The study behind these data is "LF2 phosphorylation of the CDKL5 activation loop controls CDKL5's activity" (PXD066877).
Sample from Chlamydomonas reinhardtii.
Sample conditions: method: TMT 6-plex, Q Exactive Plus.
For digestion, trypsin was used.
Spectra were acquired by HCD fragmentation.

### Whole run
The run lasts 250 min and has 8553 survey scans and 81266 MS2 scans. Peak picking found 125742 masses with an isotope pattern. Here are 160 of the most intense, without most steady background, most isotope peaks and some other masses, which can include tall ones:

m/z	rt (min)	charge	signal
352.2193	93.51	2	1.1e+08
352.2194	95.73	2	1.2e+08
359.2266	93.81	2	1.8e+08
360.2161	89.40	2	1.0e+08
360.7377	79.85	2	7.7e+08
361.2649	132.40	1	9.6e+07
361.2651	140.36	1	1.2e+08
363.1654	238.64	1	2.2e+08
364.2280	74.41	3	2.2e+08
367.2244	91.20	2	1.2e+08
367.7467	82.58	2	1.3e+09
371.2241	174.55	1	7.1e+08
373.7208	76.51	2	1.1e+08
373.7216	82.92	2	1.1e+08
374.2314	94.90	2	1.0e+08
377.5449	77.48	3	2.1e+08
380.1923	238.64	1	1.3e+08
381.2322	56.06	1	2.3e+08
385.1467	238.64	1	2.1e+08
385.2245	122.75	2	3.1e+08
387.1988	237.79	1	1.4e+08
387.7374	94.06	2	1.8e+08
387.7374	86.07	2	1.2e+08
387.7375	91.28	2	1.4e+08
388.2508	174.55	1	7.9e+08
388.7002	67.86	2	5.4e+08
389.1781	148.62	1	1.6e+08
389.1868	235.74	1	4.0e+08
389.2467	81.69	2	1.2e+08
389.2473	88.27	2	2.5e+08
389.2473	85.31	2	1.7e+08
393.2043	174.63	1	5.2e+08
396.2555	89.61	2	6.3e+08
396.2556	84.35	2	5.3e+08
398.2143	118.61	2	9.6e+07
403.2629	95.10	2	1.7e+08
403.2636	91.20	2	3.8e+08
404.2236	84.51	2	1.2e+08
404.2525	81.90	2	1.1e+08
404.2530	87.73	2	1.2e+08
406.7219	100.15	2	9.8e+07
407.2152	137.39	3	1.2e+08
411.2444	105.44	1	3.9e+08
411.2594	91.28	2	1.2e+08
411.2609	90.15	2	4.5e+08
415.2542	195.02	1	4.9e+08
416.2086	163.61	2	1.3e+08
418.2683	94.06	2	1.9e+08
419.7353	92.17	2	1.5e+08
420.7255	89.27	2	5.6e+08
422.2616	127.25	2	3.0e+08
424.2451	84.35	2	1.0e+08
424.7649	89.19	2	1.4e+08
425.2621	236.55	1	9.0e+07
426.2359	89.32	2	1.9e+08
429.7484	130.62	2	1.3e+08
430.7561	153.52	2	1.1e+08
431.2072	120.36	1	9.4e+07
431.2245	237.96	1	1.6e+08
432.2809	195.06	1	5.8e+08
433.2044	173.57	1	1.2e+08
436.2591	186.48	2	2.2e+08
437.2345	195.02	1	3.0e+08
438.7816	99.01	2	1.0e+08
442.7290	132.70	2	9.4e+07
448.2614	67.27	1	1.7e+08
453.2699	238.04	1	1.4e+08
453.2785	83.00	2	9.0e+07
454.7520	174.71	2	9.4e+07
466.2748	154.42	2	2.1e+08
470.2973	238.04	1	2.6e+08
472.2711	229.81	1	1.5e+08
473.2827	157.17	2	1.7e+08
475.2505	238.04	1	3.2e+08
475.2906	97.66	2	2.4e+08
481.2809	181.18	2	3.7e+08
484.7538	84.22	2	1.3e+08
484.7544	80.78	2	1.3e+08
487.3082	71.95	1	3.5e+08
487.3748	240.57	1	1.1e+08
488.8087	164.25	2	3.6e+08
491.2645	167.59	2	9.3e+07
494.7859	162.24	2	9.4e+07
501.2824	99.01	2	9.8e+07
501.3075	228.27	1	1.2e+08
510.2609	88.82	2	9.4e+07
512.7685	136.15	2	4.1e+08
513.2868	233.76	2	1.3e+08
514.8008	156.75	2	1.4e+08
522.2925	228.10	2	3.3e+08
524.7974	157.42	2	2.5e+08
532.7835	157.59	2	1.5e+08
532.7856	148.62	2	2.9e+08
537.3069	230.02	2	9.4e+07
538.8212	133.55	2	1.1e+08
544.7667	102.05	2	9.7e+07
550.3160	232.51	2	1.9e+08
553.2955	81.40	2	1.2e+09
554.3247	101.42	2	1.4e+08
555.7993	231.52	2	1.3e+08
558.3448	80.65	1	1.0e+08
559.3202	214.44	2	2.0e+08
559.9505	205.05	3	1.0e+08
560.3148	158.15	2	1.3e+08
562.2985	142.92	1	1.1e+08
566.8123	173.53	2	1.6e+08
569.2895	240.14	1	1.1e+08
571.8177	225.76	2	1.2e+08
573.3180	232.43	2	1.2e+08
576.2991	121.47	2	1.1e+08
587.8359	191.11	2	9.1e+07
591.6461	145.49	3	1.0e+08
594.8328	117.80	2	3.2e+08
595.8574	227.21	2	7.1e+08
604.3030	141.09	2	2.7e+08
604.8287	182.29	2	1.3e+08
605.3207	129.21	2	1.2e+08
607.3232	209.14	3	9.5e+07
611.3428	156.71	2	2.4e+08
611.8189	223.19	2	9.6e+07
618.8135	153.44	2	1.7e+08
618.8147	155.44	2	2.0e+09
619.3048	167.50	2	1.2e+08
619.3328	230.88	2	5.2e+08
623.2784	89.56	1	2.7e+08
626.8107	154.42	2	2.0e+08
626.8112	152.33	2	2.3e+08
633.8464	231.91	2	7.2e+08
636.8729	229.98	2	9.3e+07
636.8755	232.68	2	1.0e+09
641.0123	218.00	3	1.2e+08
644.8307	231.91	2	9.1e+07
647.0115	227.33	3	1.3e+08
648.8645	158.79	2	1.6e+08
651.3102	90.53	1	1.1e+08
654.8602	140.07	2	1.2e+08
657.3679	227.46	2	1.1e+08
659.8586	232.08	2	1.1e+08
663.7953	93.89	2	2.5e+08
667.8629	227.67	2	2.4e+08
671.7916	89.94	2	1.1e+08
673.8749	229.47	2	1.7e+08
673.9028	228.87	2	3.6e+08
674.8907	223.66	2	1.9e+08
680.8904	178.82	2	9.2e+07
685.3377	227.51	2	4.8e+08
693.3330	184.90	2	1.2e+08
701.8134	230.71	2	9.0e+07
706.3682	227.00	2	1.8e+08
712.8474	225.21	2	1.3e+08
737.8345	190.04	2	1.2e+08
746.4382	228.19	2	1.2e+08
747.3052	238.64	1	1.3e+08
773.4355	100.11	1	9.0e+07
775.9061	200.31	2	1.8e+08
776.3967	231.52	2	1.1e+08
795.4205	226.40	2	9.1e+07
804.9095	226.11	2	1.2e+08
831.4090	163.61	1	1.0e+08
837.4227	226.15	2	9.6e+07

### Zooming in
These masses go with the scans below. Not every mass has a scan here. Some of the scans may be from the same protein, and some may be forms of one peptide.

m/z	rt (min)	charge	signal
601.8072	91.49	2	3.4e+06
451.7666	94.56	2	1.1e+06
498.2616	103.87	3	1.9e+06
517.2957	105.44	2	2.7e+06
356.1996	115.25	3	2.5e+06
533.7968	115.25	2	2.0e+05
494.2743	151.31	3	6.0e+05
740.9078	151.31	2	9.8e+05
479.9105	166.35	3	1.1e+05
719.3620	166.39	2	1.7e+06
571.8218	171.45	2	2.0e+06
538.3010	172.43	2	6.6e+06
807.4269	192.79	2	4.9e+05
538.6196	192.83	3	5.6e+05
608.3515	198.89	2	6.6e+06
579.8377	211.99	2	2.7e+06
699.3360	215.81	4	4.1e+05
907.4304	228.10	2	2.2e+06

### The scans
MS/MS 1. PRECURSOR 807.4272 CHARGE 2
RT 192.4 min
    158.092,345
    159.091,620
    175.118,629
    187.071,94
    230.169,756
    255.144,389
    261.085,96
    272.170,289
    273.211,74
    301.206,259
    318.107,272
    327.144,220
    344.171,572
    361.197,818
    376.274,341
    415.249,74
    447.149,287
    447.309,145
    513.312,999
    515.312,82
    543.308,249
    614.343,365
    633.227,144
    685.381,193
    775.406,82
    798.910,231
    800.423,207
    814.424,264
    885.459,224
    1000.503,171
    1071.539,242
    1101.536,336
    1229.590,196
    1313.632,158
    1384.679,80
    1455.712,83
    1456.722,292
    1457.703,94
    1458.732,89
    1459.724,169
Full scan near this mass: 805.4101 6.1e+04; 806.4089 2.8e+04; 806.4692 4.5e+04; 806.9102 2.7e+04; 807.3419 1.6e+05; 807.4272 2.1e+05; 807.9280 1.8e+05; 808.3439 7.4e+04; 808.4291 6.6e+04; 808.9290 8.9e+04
Best match: (+229.16)-ANQAAEATDQLPR (very strong, 99%)
From: Dynein heavy chain (CHLRE_01g021950v5, A0A2K3E6A9)
Peak assignments:
| m/z | ion |
|---|---|
| 158.092 | y1-NH3 |
| 175.118 | y1 |
| 230.169 | tag ion |
| 255.144 | y2-NH3 |
| 272.170 | y2 |
| 273.211 | a1 |
| 301.206 | b1 |
| 415.249 | b2 |
| 513.312 | y4 |
| 515.312 | a3 |
| 543.308 | b3 |
| 614.343 | b4 |
| 685.381 | b5 |
| 798.910 | precursor-NH3²⁺ |
| 800.423 | y7 |
| 814.424 | b6 |
| 885.459 | b7 |
| 1000.503 | y9 |
| 1071.539 | y10 |
| 1101.536 | b9 |
| 1229.590 | b10 |
| 1313.632 | y12 |

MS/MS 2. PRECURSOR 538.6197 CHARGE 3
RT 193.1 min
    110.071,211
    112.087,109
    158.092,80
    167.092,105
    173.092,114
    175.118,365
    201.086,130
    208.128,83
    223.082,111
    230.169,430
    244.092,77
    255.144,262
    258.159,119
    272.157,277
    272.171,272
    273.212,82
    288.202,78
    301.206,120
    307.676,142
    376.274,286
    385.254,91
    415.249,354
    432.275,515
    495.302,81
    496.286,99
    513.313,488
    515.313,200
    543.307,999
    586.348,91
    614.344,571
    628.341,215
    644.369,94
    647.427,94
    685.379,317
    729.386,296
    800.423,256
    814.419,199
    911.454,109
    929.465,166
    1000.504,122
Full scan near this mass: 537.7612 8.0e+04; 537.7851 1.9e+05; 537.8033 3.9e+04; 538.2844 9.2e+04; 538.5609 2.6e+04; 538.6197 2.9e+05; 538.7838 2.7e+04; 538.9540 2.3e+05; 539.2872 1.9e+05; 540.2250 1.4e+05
The same neutral mass as scan 1, at another charge. Shared peaks include scan 1's b4, b5, b6, y1, y2, y4, y7 and y9.
Best match: (+229.16)-ANQAAEATDQLPR (very strong, 99%)
From: Dynein heavy chain (CHLRE_01g021950v5, A0A2K3E6A9)
Peak assignments:
| m/z | ion |
|---|---|
| 112.087 | imm(R-NH3) |
| 158.092 | y1-NH3 |
| 173.092 | AT internal |
| 175.118 | y1 |
| 201.086 | AE internal |
| 230.169 | tag ion |
| 244.092 | DQ internal |
| 255.144 | y2-NH3 |
| 272.171 | y2 |
| 273.212 | a1 |
| 301.206 | b1 |
| 385.254 | y3 |
| 415.249 | b2 |
| 495.302 | y4-H2O |
| 496.286 | y4-NH3 |
| 513.313 | y4 |
| 515.313 | a3 |
| 543.307 | b3 |
| 586.348 | a4 |
| 614.344 | b4 |
| 628.341 | y5 |
| 685.379 | b5 |
| 729.386 | y6 |
| 800.423 | y7 |
| 814.419 | b6 |
| 911.454 | y8-H2O |
| 929.465 | y8 |
| 1000.504 | y9 |

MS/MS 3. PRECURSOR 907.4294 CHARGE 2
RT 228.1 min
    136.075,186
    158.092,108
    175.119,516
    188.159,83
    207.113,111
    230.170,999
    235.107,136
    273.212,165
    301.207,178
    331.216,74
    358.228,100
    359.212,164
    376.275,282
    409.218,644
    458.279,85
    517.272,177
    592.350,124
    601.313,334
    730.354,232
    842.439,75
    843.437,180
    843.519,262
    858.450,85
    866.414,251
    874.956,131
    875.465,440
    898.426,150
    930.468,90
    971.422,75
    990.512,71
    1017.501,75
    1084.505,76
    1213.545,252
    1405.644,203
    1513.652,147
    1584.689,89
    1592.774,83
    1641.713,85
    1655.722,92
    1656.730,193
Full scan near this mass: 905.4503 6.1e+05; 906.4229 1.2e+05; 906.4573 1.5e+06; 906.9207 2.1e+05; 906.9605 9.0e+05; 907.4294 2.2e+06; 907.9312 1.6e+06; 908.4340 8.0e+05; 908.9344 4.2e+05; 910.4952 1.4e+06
Best match: (+229.16)-AGAGDELSSC(+57.02)LDYAR (very strong, 99%)
From: Dynein heavy chain (CHLRE_01g021950v5, A0A2K3E6A9)
Peak assignments:
| m/z | ion |
|---|---|
| 136.075 | imm(Y) |
| 158.092 | y1-NH3 |
| 175.119 | y1 |
| 207.113 | YA-CO internal |
| 230.170 | tag ion |
| 235.107 | YA internal |
| 273.212 | a1 |
| 301.207 | b1 |
| 358.228 | b2 |
| 409.218 | y3 |
| 601.313 | b5 |
| 730.354 | b6 |
| 843.437 | b7 |
| 898.426 | precursor-H2O²⁺ |
| 930.468 | b8 |
| 971.422 | y8 |
| 1017.501 | b9 |
| 1084.505 | y9 |
| 1213.545 | y10 |
| 1405.644 | b12 |
| 1513.652 | y14 |

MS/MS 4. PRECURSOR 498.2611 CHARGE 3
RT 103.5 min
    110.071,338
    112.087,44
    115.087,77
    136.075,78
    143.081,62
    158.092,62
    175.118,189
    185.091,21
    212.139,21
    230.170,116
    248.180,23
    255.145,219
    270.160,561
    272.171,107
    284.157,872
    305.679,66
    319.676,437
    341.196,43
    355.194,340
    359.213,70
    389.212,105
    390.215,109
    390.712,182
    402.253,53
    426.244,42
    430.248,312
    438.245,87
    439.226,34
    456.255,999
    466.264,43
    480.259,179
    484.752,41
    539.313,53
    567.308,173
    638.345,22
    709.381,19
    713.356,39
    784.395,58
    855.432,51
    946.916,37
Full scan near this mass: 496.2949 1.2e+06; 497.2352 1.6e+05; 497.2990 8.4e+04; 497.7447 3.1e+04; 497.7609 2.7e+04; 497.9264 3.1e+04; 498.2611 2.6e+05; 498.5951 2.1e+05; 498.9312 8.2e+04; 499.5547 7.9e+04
Best match: (+229.16)-EAHAAAAADPSPR (very strong, 99%)
From: Dynein heavy chain (CHLRE_01g021950v5, A0A2K3E6A9)
Peak assignments:
| m/z | ion |
|---|---|
| 110.071 | imm(H) |
| 112.087 | imm(R-NH3) |
| 115.087 | AA-CO internal |
| 143.081 | AA internal |
| 158.092 | y1-NH3 |
| 175.118 | y1 |
| 185.091 | PS internal |
| 230.170 | tag ion |
| 255.145 | y2-NH3 |
| 272.171 | y2 |
| 284.157 | b3²⁺ |
| 319.676 | b4²⁺ |
| 341.196 | y3-H2O |
| 355.194 | b5²⁺ |
| 359.213 | b1 |
| 390.712 | b6²⁺ |
| 402.253 | a2 |
| 430.248 | b2 |
| 438.245 | y4-H2O |
| 439.226 | y4-NH3 |
| 456.255 | y4 |
| 539.313 | a3 |
| 567.308 | b3 |
| 638.345 | b4 |
| 709.381 | b5 |
| 713.356 | y7 |
| 784.395 | y8 |
| 855.432 | y9 |

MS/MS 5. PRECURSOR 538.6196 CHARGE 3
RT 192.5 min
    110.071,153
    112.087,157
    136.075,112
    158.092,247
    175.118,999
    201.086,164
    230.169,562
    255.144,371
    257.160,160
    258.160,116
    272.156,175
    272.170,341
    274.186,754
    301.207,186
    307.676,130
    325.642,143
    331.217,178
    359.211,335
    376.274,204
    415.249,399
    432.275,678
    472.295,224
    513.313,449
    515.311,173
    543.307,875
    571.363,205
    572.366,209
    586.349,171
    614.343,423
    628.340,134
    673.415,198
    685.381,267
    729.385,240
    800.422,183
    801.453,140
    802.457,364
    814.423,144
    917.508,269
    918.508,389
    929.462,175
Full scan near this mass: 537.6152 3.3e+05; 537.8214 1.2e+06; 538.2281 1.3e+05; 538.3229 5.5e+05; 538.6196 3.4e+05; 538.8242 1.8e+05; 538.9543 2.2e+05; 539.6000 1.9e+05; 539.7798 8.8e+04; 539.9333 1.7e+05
Same precursor as scan 2. The peaks in common include scan 2's b6, y1, y2, y4, y5, y6, y7 and y8.
Best match: (+229.16)-ANQAAEATDQLPR (very strong, 99%)
From: Dynein heavy chain (CHLRE_01g021950v5, A0A2K3E6A9)
Peak assignments:
| m/z | ion |
|---|---|
| 112.087 | imm(R-NH3) |
| 158.092 | y1-NH3 |
| 175.118 | y1 |
| 201.086 | AE internal |
| 230.169 | tag ion |
| 255.144 | y2-NH3 |
| 257.160 | y4²⁺ |
| 272.170 | y2 |
| 301.207 | b1 |
| 415.249 | b2 |
| 513.313 | y4 |
| 515.311 | a3 |
| 543.307 | b3 |
| 586.349 | a4 |
| 614.343 | b4 |
| 628.340 | y5 |
| 685.381 | b5 |
| 729.385 | y6 |
| 800.422 | y7 |
| 814.423 | b6 |
| 929.462 | y8 |

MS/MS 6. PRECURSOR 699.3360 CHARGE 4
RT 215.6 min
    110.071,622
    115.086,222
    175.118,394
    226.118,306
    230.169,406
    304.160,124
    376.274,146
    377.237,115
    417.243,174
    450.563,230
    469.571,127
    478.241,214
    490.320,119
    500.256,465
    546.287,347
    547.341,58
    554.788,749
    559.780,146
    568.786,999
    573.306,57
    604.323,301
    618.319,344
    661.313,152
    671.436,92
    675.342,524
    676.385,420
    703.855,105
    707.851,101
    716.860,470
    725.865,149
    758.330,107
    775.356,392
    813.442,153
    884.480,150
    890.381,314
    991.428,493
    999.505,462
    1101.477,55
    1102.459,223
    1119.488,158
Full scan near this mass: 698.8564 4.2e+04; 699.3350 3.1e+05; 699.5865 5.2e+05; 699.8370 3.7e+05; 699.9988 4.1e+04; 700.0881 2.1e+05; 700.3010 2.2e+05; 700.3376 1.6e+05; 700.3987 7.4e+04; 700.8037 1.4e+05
Best match: (+229.16)-FLGEHADHVNTPQQTDNDELER (very strong, 99%)
From: Cilia- and flagella-associated protein 54 (CFAP54, A8J666)
Peak assignments:
| m/z | ion |
|---|---|
| 110.071 | imm(H) |
| 175.118 | y1 |
| 226.118 | PQ internal |
| 230.169 | tag ion |
| 304.160 | y2 |
| 377.237 | b1 |
| 417.243 | y3 |
| 450.563 | b10³⁺ |
| 490.320 | b2 |
| 500.256 | b7²⁺ |
| 546.287 | y4 |
| 547.341 | b3 |
| 559.780 | b8-H2O²⁺ |
| 568.786 | b8²⁺ |
| 618.319 | b9²⁺ |
| 661.313 | y5 |
| 675.342 | b10²⁺ |
| 676.385 | b4 |
| 716.860 | b11-H2O²⁺ |
| 725.865 | b11²⁺ |
| 758.330 | y6-NH3 |
| 775.356 | y6 |
| 813.442 | b5 |
| 884.480 | b6 |
| 890.381 | y7 |
| 991.428 | y8 |
| 999.505 | b7 |
| 1101.477 | y9-H2O |
| 1102.459 | y9-NH3 |
| 1119.488 | y9 |

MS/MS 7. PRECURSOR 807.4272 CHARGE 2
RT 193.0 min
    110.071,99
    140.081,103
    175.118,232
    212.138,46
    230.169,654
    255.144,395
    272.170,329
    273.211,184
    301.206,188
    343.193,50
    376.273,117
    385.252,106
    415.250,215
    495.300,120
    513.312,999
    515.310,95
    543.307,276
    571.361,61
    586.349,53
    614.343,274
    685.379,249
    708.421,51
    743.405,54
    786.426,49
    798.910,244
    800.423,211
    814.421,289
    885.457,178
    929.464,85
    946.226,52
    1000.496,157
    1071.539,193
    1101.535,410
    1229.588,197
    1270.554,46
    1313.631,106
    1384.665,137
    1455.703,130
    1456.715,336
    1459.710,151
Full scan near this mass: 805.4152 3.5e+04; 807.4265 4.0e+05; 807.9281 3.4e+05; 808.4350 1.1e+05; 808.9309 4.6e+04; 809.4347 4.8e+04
Same precursor as scan 1. Shared peaks include scan 1's b10, y1, y2, y4, y7, y9, y10 and y12.
Best match: (+229.16)-ANQAAEATDQLPR (very strong, 99%)
From: Dynein heavy chain (CHLRE_01g021950v5, A0A2K3E6A9)
Peak assignments:
| m/z | ion |
|---|---|
| 175.118 | y1 |
| 230.169 | tag ion |
| 255.144 | y2-NH3 |
| 272.170 | y2 |
| 273.211 | a1 |
| 301.206 | b1 |
| 385.252 | y3 |
| 415.250 | b2 |
| 495.300 | y4-H2O |
| 513.312 | y4 |
| 515.310 | a3 |
| 543.307 | b3 |
| 586.349 | a4 |
| 614.343 | b4 |
| 685.379 | b5 |
| 786.426 | a6 |
| 798.910 | precursor-NH3²⁺ |
| 800.423 | y7 |
| 814.421 | b6 |
| 885.457 | b7 |
| 929.464 | y8 |
| 1000.496 | y9 |
| 1071.539 | y10 |
| 1101.535 | b9 |
| 1229.588 | b10 |
| 1313.631 | y12 |

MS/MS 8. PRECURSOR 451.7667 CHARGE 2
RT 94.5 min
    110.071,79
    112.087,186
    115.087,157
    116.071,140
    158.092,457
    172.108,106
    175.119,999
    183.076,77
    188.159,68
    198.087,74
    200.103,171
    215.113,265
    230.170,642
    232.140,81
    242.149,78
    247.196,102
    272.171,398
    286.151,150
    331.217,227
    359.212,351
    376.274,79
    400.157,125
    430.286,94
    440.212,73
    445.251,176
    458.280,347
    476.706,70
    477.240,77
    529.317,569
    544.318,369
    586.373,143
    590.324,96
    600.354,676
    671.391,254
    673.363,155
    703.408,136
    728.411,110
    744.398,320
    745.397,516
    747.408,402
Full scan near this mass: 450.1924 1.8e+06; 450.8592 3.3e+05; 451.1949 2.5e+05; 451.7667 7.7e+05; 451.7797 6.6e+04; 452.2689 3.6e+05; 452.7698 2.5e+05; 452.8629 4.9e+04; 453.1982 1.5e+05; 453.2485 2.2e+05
Best match: (+229.16)-EVAAAGR (strong, 85%); another sequence or form (very weak, 15%)
From: Dynein heavy chain (CHLRE_01g021950v5, A0A2K3E6A9)
Peak assignments:
| m/z | ion |
|---|---|
| 112.087 | imm(R-NH3) |
| 158.092 | y1-NH3 |
| 175.119 | y1 |
| 200.103 | AAG internal |
| 215.113 | y2-NH3 |
| 230.170 | tag ion |
| 232.140 | y2 |
| 242.149 | VAA internal |
| 286.151 | y3-NH3 |
| 331.217 | a1 |
| 359.212 | b1 |
| 430.286 | a2 |
| 445.251 | y5 |
| 458.280 | b2 |
| 529.317 | b3 |
| 544.318 | y6 |
| 600.354 | b4 |
| 671.391 | b5 |
| 728.411 | b6 |

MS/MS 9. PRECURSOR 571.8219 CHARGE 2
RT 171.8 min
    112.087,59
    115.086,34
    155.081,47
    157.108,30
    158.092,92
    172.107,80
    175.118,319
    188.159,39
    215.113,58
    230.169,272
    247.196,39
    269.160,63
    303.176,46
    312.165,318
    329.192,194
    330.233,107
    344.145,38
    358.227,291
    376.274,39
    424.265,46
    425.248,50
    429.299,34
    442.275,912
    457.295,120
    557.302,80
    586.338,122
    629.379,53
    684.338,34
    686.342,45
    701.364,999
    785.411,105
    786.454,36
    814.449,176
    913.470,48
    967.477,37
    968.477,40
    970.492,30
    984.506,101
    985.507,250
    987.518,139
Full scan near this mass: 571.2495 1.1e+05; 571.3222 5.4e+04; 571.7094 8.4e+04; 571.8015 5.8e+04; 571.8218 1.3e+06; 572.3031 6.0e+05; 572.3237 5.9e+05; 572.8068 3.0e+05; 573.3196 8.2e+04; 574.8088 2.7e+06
Best match: (+229.16)-QVEDLPGR (very strong, 99%)
From: Dynein heavy chain (CHLRE_01g021950v5, A0A2K3E6A9)
Peak assignments:
| m/z | ion |
|---|---|
| 112.087 | imm(R-NH3) |
| 155.081 | PG internal |
| 157.108 | y1-H2O |
| 158.092 | y1-NH3 |
| 175.118 | y1 |
| 215.113 | y2-NH3 |
| 230.169 | tag ion |
| 312.165 | y3-NH3 |
| 329.192 | y3 |
| 330.233 | a1 |
| 344.145 | VED internal |
| 358.227 | b1 |
| 424.265 | y4-H2O |
| 425.248 | y4-NH3 |
| 429.299 | a2 |
| 442.275 | y4 |
| 457.295 | b2 |
| 557.302 | y5 |
| 586.338 | b3 |
| 684.338 | b4-NH3 |
| 686.342 | y6 |
| 701.364 | b4 |
| 785.411 | y7 |
| 786.454 | a5 |
| 814.449 | b5 |

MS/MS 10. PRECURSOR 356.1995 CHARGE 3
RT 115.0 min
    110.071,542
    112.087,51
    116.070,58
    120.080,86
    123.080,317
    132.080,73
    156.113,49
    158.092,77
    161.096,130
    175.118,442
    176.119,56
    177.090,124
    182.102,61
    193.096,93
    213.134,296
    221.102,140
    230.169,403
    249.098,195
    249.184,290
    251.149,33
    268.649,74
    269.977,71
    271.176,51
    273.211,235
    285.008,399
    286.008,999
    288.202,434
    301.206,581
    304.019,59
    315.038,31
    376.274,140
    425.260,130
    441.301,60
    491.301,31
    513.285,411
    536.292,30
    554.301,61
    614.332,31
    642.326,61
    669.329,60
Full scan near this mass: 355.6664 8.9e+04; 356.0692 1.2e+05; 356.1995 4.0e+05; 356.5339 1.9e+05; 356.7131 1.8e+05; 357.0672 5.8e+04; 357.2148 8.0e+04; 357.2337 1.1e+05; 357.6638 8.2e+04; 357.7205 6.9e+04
Best match: (+229.16)-APDEHLR (very strong, 99%)
From: Cilia- and flagella-associated protein 54 (CFAP54, A8J666)
Peak assignments:
| m/z | ion |
|---|---|
| 110.071 | imm(H) |
| 112.087 | imm(R-NH3) |
| 158.092 | y1-NH3 |
| 175.118 | y1 |
| 213.134 | y3²⁺ |
| 230.169 | tag ion |
| 251.149 | HL internal |
| 268.649 | y4-H2O²⁺ |
| 271.176 | y2-NH3 |
| 273.211 | a1 |
| 288.202 | y2 |
| 301.206 | b1 |
| 425.260 | y3 |
| 513.285 | b3 |
| 536.292 | y4-H2O |
| 554.301 | y4 |
| 614.332 | a4 |
| 642.326 | b4 |
| 669.329 | y5 |

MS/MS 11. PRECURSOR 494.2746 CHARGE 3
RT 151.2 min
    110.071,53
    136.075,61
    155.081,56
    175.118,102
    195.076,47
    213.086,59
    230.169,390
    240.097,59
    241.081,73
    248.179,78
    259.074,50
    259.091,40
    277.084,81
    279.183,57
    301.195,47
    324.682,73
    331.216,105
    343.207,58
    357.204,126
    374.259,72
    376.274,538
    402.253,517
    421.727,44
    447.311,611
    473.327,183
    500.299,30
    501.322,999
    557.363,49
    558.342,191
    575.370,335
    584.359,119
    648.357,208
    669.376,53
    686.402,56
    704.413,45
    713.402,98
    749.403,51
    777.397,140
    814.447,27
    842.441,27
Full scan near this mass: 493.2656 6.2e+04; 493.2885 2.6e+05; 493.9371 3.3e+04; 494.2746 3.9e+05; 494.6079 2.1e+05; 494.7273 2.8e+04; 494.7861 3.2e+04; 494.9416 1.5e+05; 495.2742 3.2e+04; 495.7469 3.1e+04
Best match: (+229.16)-TAVM(+15.99)EEQAK(+229.16) (very strong, 99%)
From: Cilia- and flagella-associated protein 54 (CFAP54, A8J666)
Peak assignments:
| m/z | ion |
|---|---|
| 230.169 | tag ion |
| 241.081 | EE-H2O internal |
| 259.074 | M(+15.99)E-H2O internal |
| 259.091 | EE internal |
| 277.084 | M(+15.99)E internal |
| 331.216 | b1 |
| 374.259 | a2 |
| 376.274 | y1 |
| 402.253 | b2 |
| 447.311 | y2 |
| 473.327 | a3 |
| 501.322 | b3 |
| 557.363 | y3-H2O |
| 558.342 | y3-NH3 |
| 575.370 | y3 |
| 584.359 | b4-CH4SO |
| 648.357 | b4 |
| 686.402 | y4-H2O |
| 704.413 | y4 |
| 713.402 | b5-CH4SO |
| 749.403 | a5 |
| 777.397 | b5 |
| 842.441 | b6-CH4SO |

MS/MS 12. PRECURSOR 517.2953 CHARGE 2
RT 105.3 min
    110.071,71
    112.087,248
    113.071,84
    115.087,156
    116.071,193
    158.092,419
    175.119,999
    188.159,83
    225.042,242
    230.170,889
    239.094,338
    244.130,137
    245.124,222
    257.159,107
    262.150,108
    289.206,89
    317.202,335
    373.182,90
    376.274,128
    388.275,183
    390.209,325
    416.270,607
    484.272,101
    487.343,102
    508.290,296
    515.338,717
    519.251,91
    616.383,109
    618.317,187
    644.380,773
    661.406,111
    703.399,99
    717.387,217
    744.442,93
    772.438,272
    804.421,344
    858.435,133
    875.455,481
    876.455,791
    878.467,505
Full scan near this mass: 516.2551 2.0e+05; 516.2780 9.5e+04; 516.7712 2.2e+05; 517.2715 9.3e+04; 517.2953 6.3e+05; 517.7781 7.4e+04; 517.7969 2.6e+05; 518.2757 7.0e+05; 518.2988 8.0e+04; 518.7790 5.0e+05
Best match: (+229.16)-SVVEQSR (very strong, 99%)
From: Cilia- and flagella-associated protein 54 (CFAP54, A8J666)
Peak assignments:
| m/z | ion |
|---|---|
| 112.087 | imm(R-NH3) |
| 158.092 | y1-NH3 |
| 175.119 | y1 |
| 230.170 | tag ion |
| 245.124 | y2-NH3 |
| 262.150 | y2 |
| 289.206 | a1 |
| 317.202 | b1 |
| 373.182 | y3-NH3 |
| 388.275 | a2 |
| 390.209 | y3 |
| 416.270 | b2 |
| 487.343 | a3 |
| 508.290 | precursor-H2O²⁺ |
| 515.338 | b3 |
| 519.251 | y4 |
| 616.383 | a4 |
| 618.317 | y5 |
| 644.380 | b4 |
| 717.387 | y6 |
| 744.442 | a5 |
| 772.438 | b5 |

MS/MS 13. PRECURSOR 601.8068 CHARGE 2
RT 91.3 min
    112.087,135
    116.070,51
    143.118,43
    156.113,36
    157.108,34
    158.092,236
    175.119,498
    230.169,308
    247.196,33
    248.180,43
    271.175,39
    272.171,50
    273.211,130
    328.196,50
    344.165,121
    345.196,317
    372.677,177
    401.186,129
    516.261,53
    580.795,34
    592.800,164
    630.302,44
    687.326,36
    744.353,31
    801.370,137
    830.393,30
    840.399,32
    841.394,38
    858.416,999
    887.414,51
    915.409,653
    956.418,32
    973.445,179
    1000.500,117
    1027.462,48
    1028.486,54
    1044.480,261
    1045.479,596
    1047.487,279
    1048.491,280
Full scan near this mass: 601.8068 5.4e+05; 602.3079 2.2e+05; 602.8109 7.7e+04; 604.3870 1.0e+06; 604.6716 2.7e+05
Best match: (+229.16)-DGGGGGGGGGGLR (strong, 95%)
From: Dynein heavy chain (CHLRE_01g021950v5, A0A2K3E6A9)
Peak assignments:
| m/z | ion |
|---|---|
| 112.087 | imm(R-NH3) |
| 157.108 | y1-H2O |
| 158.092 | y1-NH3 |
| 175.119 | y1 |
| 230.169 | tag ion |
| 271.175 | y2-NH3 |
| 328.196 | y3-NH3 |
| 345.196 | b1 |
| 516.261 | b4 |
| 592.800 | precursor-H2O²⁺ |
| 630.302 | b6 |
| 687.326 | b7 |
| 744.353 | b8 |
| 801.370 | b9 |
| 841.394 | y12-NH3 |
| 858.416 | y12 |
| 887.414 | a11 |
| 915.409 | b11 |
| 1000.500 | a12 |
| 1028.486 | b12 |

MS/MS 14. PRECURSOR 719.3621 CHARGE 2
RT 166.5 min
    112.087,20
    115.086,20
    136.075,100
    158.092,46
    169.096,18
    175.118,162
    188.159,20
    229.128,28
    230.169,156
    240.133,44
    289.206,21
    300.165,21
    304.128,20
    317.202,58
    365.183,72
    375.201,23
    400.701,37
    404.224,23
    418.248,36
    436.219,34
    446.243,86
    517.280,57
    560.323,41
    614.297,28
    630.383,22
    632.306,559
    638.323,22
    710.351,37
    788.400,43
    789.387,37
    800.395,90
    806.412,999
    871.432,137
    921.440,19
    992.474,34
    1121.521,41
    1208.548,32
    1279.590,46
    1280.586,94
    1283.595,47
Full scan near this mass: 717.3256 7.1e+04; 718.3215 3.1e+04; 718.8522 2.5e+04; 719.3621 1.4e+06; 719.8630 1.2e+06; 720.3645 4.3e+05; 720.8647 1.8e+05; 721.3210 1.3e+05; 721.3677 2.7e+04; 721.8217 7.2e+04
Best match: (+229.16)-SEADPAAYSAAR (very strong, 99%)
From: Dynein heavy chain (CHLRE_01g021950v5, A0A2K3E6A9)
Peak assignments:
| m/z | ion |
|---|---|
| 112.087 | imm(R-NH3) |
| 136.075 | imm(Y) |
| 158.092 | y1-NH3 |
| 169.096 | PA internal |
| 175.118 | y1 |
| 229.128 | y2-NH3 |
| 230.169 | tag ion |
| 240.133 | PAA internal |
| 289.206 | a1 |
| 300.165 | y3-NH3 |
| 317.202 | b1 |
| 404.224 | y4 |
| 418.248 | a2 |
| 446.243 | b2 |
| 517.280 | b3 |
| 614.297 | b4-H2O |
| 632.306 | b4 |
| 638.323 | y6 |
| 710.351 | precursor-H2O²⁺ |
| 788.400 | y8-H2O |
| 789.387 | y8-NH3 |
| 800.395 | b6 |
| 806.412 | y8 |
| 871.432 | b7 |
| 921.440 | y9 |
| 992.474 | y10 |
| 1121.521 | b9 |

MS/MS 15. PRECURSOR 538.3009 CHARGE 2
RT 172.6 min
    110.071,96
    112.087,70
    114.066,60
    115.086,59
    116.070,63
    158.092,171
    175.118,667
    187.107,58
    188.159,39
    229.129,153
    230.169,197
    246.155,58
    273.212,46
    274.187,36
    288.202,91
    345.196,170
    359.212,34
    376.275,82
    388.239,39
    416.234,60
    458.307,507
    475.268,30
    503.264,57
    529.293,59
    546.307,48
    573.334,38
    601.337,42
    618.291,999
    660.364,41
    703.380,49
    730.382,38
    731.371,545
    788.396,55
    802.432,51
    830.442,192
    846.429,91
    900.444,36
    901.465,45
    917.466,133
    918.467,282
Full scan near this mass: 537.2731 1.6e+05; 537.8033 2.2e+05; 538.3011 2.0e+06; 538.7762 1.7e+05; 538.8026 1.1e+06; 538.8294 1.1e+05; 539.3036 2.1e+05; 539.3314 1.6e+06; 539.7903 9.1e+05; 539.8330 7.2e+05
Best match: (+229.16)-DASDLVAR (very strong, 99%)
From: Cilia- and flagella-associated protein 54 (CFAP54, A8J666)
Peak assignments:
| m/z | ion |
|---|---|
| 112.087 | imm(R-NH3) |
| 158.092 | y1-NH3 |
| 175.118 | y1 |
| 229.129 | y2-NH3 |
| 230.169 | tag ion |
| 246.155 | y2 |
| 345.196 | b1 |
| 388.239 | a2 |
| 416.234 | b2 |
| 458.307 | y4 |
| 475.268 | a3 |
| 503.264 | b3 |
| 529.293 | precursor-H2O²⁺ |
| 573.334 | y5 |
| 618.291 | b4 |
| 660.364 | y6 |
| 703.380 | a5 |
| 731.371 | b5 |
| 830.442 | b6 |

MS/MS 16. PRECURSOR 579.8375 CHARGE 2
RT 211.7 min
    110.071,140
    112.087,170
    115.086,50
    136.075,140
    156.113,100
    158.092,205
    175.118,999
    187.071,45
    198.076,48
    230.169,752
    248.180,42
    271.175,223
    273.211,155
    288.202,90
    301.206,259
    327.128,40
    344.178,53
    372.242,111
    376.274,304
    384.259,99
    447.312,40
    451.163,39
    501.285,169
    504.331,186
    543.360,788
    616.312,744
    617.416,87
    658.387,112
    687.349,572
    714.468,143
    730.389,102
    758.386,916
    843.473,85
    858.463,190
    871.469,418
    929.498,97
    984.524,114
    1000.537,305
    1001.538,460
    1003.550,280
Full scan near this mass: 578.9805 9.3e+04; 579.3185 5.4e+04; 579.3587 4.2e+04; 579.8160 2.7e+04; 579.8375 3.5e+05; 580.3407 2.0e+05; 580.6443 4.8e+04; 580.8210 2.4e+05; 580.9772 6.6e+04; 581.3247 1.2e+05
Best match: (+229.16)-AAEDAALLR (very strong, 99%)
From: Dynein heavy chain (CHLRE_01g021950v5, A0A2K3E6A9)
Peak assignments:
| m/z | ion |
|---|---|
| 112.087 | imm(R-NH3) |
| 158.092 | y1-NH3 |
| 175.118 | y1 |
| 187.071 | DA internal |
| 230.169 | tag ion |
| 271.175 | y2-NH3 |
| 273.211 | a1 |
| 288.202 | y2 |
| 301.206 | b1 |
| 372.242 | b2 |
| 384.259 | y3-NH3 |
| 501.285 | b3 |
| 543.360 | y5 |
| 616.312 | b4 |
| 658.387 | y6 |
| 687.349 | b5 |
| 730.389 | a6 |
| 758.386 | b6 |
| 843.473 | a7 |
| 858.463 | y8 |
| 871.469 | b7 |

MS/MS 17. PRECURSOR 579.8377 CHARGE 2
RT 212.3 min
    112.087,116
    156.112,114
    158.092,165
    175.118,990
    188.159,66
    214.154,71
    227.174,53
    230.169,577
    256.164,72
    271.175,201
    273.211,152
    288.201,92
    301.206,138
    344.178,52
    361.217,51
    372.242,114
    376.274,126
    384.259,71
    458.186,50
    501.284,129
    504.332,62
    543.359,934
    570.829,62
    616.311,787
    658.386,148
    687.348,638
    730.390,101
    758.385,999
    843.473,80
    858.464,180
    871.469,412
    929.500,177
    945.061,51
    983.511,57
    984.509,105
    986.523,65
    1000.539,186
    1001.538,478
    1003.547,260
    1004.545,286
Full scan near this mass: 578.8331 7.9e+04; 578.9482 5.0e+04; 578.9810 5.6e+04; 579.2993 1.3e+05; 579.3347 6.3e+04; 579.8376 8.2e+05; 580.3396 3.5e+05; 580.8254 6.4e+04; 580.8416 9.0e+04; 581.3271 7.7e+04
Same precursor as scan 16. The peaks in common include scan 16's b5, b6, b7, y1, y2, y5, y6 and y8.
Best match: (+229.16)-AAEDAALLR (very strong, 99%)
From: Dynein heavy chain (CHLRE_01g021950v5, A0A2K3E6A9)
Peak assignments:
| m/z | ion |
|---|---|
| 112.087 | imm(R-NH3) |
| 158.092 | y1-NH3 |
| 175.118 | y1 |
| 227.174 | LL internal |
| 230.169 | tag ion |
| 256.164 | AAL internal |
| 271.175 | y2-NH3 |
| 273.211 | a1 |
| 288.201 | y2 |
| 301.206 | b1 |
| 372.242 | b2 |
| 384.259 | y3-NH3 |
| 501.284 | b3 |
| 543.359 | y5 |
| 570.829 | precursor-H2O²⁺ |
| 616.311 | b4 |
| 658.386 | y6 |
| 687.348 | b5 |
| 730.390 | a6 |
| 758.385 | b6 |
| 843.473 | a7 |
| 858.464 | y8 |
| 871.469 | b7 |

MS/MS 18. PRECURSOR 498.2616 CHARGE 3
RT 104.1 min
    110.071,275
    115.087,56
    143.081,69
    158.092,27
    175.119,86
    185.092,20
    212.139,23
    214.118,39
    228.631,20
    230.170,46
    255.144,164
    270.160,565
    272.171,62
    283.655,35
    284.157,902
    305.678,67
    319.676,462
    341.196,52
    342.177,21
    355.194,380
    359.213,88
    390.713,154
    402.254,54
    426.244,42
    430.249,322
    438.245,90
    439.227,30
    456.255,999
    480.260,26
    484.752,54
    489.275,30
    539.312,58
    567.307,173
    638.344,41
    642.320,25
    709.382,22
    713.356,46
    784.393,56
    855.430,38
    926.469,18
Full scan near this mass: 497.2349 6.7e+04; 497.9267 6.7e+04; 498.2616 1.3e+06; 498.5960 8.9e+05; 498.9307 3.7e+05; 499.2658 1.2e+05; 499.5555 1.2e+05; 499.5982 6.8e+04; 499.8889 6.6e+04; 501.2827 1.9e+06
The same precursor as scan 4. Recurring here: that scan's b5²⁺, b6²⁺, y1, y2, y4, y7, y8 and y9.
Best match: (+229.16)-EAHAAAAADPSPR (very strong, 99%)
From: Dynein heavy chain (CHLRE_01g021950v5, A0A2K3E6A9)
Peak assignments:
| m/z | ion |
|---|---|
| 110.071 | imm(H) |
| 115.087 | AA-CO internal |
| 143.081 | AA internal |
| 158.092 | y1-NH3 |
| 175.119 | y1 |
| 185.092 | PS internal |
| 214.118 | AAA internal |
| 228.631 | y4²⁺ |
| 230.170 | tag ion |
| 255.144 | y2-NH3 |
| 272.171 | y2 |
| 284.157 | b3²⁺ |
| 319.676 | b4²⁺ |
| 341.196 | y3-H2O |
| 342.177 | y3-NH3 |
| 355.194 | b5²⁺ |
| 359.213 | b1 |
| 390.713 | b6²⁺ |
| 402.254 | a2 |
| 430.249 | b2 |
| 438.245 | y4-H2O |
| 439.227 | y4-NH3 |
| 456.255 | y4 |
| 539.312 | a3 |
| 567.307 | b3 |
| 638.344 | b4 |
| 642.320 | y6 |
| 709.382 | b5 |
| 713.356 | y7 |
| 784.393 | y8 |
| 855.430 | y9 |
| 926.469 | y10 |

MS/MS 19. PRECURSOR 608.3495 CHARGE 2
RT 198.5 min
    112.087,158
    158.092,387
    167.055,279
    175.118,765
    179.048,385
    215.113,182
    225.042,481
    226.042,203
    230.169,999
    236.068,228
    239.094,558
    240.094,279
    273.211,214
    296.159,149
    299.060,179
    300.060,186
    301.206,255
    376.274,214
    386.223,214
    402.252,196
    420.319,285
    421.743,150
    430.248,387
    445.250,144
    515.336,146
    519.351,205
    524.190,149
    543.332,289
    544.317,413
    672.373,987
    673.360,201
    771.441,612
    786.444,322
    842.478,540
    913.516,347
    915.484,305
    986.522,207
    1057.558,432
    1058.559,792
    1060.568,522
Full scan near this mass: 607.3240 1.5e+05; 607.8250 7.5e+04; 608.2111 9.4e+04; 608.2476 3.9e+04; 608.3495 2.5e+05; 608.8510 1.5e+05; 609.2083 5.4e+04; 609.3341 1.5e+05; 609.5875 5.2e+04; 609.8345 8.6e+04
Compared with scan 8, this peptide measures about 313.17 Da heavier. Recurring here: scan 8's y1, y5 and y6. Moved by the same mass: that scan's b1 to 672.373 (b4 here), b2 to 771.441 (b5 here), b3 to 842.478 (b6 here), b4 to 913.516 (b7 here).
Best match: (+229.16)-AELEVAAAGR (very strong, 99%)
From: Dynein heavy chain (CHLRE_01g021950v5, A0A2K3E6A9)
Peak assignments:
| m/z | ion |
|---|---|
| 112.087 | imm(R-NH3) |
| 158.092 | y1-NH3 |
| 175.118 | y1 |
| 215.113 | y2-NH3 |
| 230.169 | tag ion |
| 273.211 | a1 |
| 301.206 | b1 |
| 402.252 | a2 |
| 430.248 | b2 |
| 445.250 | y5 |
| 515.336 | a3 |
| 543.332 | b3 |
| 544.317 | y6 |
| 672.373 | b4 |
| 673.360 | y7 |
| 771.441 | b5 |
| 786.444 | y8 |
| 842.478 | b6 |
| 913.516 | b7 |
| 915.484 | y9 |

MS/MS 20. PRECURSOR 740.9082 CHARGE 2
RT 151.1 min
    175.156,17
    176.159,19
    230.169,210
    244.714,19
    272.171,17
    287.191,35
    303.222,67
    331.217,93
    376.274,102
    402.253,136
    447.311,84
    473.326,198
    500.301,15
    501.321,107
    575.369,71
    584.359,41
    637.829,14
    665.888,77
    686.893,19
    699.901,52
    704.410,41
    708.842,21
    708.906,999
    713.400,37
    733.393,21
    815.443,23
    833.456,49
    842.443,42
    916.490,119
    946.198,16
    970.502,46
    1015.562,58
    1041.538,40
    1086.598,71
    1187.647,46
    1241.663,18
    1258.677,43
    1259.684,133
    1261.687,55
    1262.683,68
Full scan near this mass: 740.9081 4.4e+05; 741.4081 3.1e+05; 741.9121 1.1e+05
The same neutral mass as scan 11, at another charge and at about the same time. Recurring here: scan 11's b1, b2, b3, y1, y2, y3 and y4.
Best match: (+229.16)-TAVM(+15.99)EEQAK(+229.16) (very strong, 99%)
From: Cilia- and flagella-associated protein 54 (CFAP54, A8J666)
Peak assignments:
| m/z | ion |
|---|---|
| 230.169 | tag ion |
| 303.222 | a1 |
| 331.217 | b1 |
| 376.274 | y1 |
| 402.253 | b2 |
| 447.311 | y2 |
| 473.326 | a3 |
| 501.321 | b3 |
| 575.369 | y3 |
| 584.359 | b4-CH4SO |
| 704.410 | y4 |
| 708.906 | precursor-CH4SO²⁺ |
| 713.400 | b5-CH4SO |
| 815.443 | y5-H2O |
| 833.456 | y5 |
| 842.443 | b6-CH4SO |
| 916.490 | y6-CH4SO |
| 970.502 | b7-CH4SO |
| 1015.562 | y7-CH4SO |
| 1041.538 | b8-CH4SO |
| 1086.598 | y8-CH4SO |

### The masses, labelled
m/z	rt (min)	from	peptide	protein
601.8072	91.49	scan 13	(+229.16)-DGGGGGGGGGGLR	Dynein heavy chain (A0A2K3E6A9)
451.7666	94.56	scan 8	(+229.16)-EVAAAGR	Dynein heavy chain (A0A2K3E6A9)
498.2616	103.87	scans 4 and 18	(+229.16)-EAHAAAAADPSPR	Dynein heavy chain (A0A2K3E6A9)
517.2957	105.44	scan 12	(+229.16)-SVVEQSR	CFAP54
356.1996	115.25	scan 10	(+229.16)-APDEHLR	CFAP54
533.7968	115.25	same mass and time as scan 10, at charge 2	(+229.16)-APDEHLR	CFAP54
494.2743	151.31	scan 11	(+229.16)-TAVM(+15.99)EEQAK(+229.16)	CFAP54
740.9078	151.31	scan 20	(+229.16)-TAVM(+15.99)EEQAK(+229.16)	CFAP54
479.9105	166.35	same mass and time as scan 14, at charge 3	(+229.16)-SEADPAAYSAAR	Dynein heavy chain (A0A2K3E6A9)
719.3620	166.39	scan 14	(+229.16)-SEADPAAYSAAR	Dynein heavy chain (A0A2K3E6A9)
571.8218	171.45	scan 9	(+229.16)-QVEDLPGR	Dynein heavy chain (A0A2K3E6A9)
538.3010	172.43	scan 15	(+229.16)-DASDLVAR	CFAP54
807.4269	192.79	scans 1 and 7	(+229.16)-ANQAAEATDQLPR	Dynein heavy chain (A0A2K3E6A9)
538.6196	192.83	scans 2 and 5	(+229.16)-ANQAAEATDQLPR	Dynein heavy chain (A0A2K3E6A9)
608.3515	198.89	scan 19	(+229.16)-AELEVAAAGR	Dynein heavy chain (A0A2K3E6A9)
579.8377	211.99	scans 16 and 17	(+229.16)-AAEDAALLR	Dynein heavy chain (A0A2K3E6A9)
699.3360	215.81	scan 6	(+229.16)-FLGEHADHVNTPQQTDNDELER	CFAP54
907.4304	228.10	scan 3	(+229.16)-AGAGDELSSC(+57.02)LDYAR	Dynein heavy chain (A0A2K3E6A9)

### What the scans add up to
- Scans 1, 2, 3, 4, 5, 7, 8, 9, 13, 14, 16, 17, 18 and 19: 9 peptides of Dynein heavy chain (CHLRE_01g021950v5, A0A2K3E6A9). These scans cover residues 911-923, 1875-1882, 2641-2653, 4289-4300, 4312-4321, 4492-4500, 5132-5144 and 6059-6073 of its 7388 residues.
- Scans 6, 10, 11, 12, 15 and 20: 5 peptides of Cilia- and flagella-associated protein 54 (CFAP54, A8J666). These scans cover residues 716-722, 732-738, 797-805, 1173-1180 and 2339-2360 of its 3081 residues.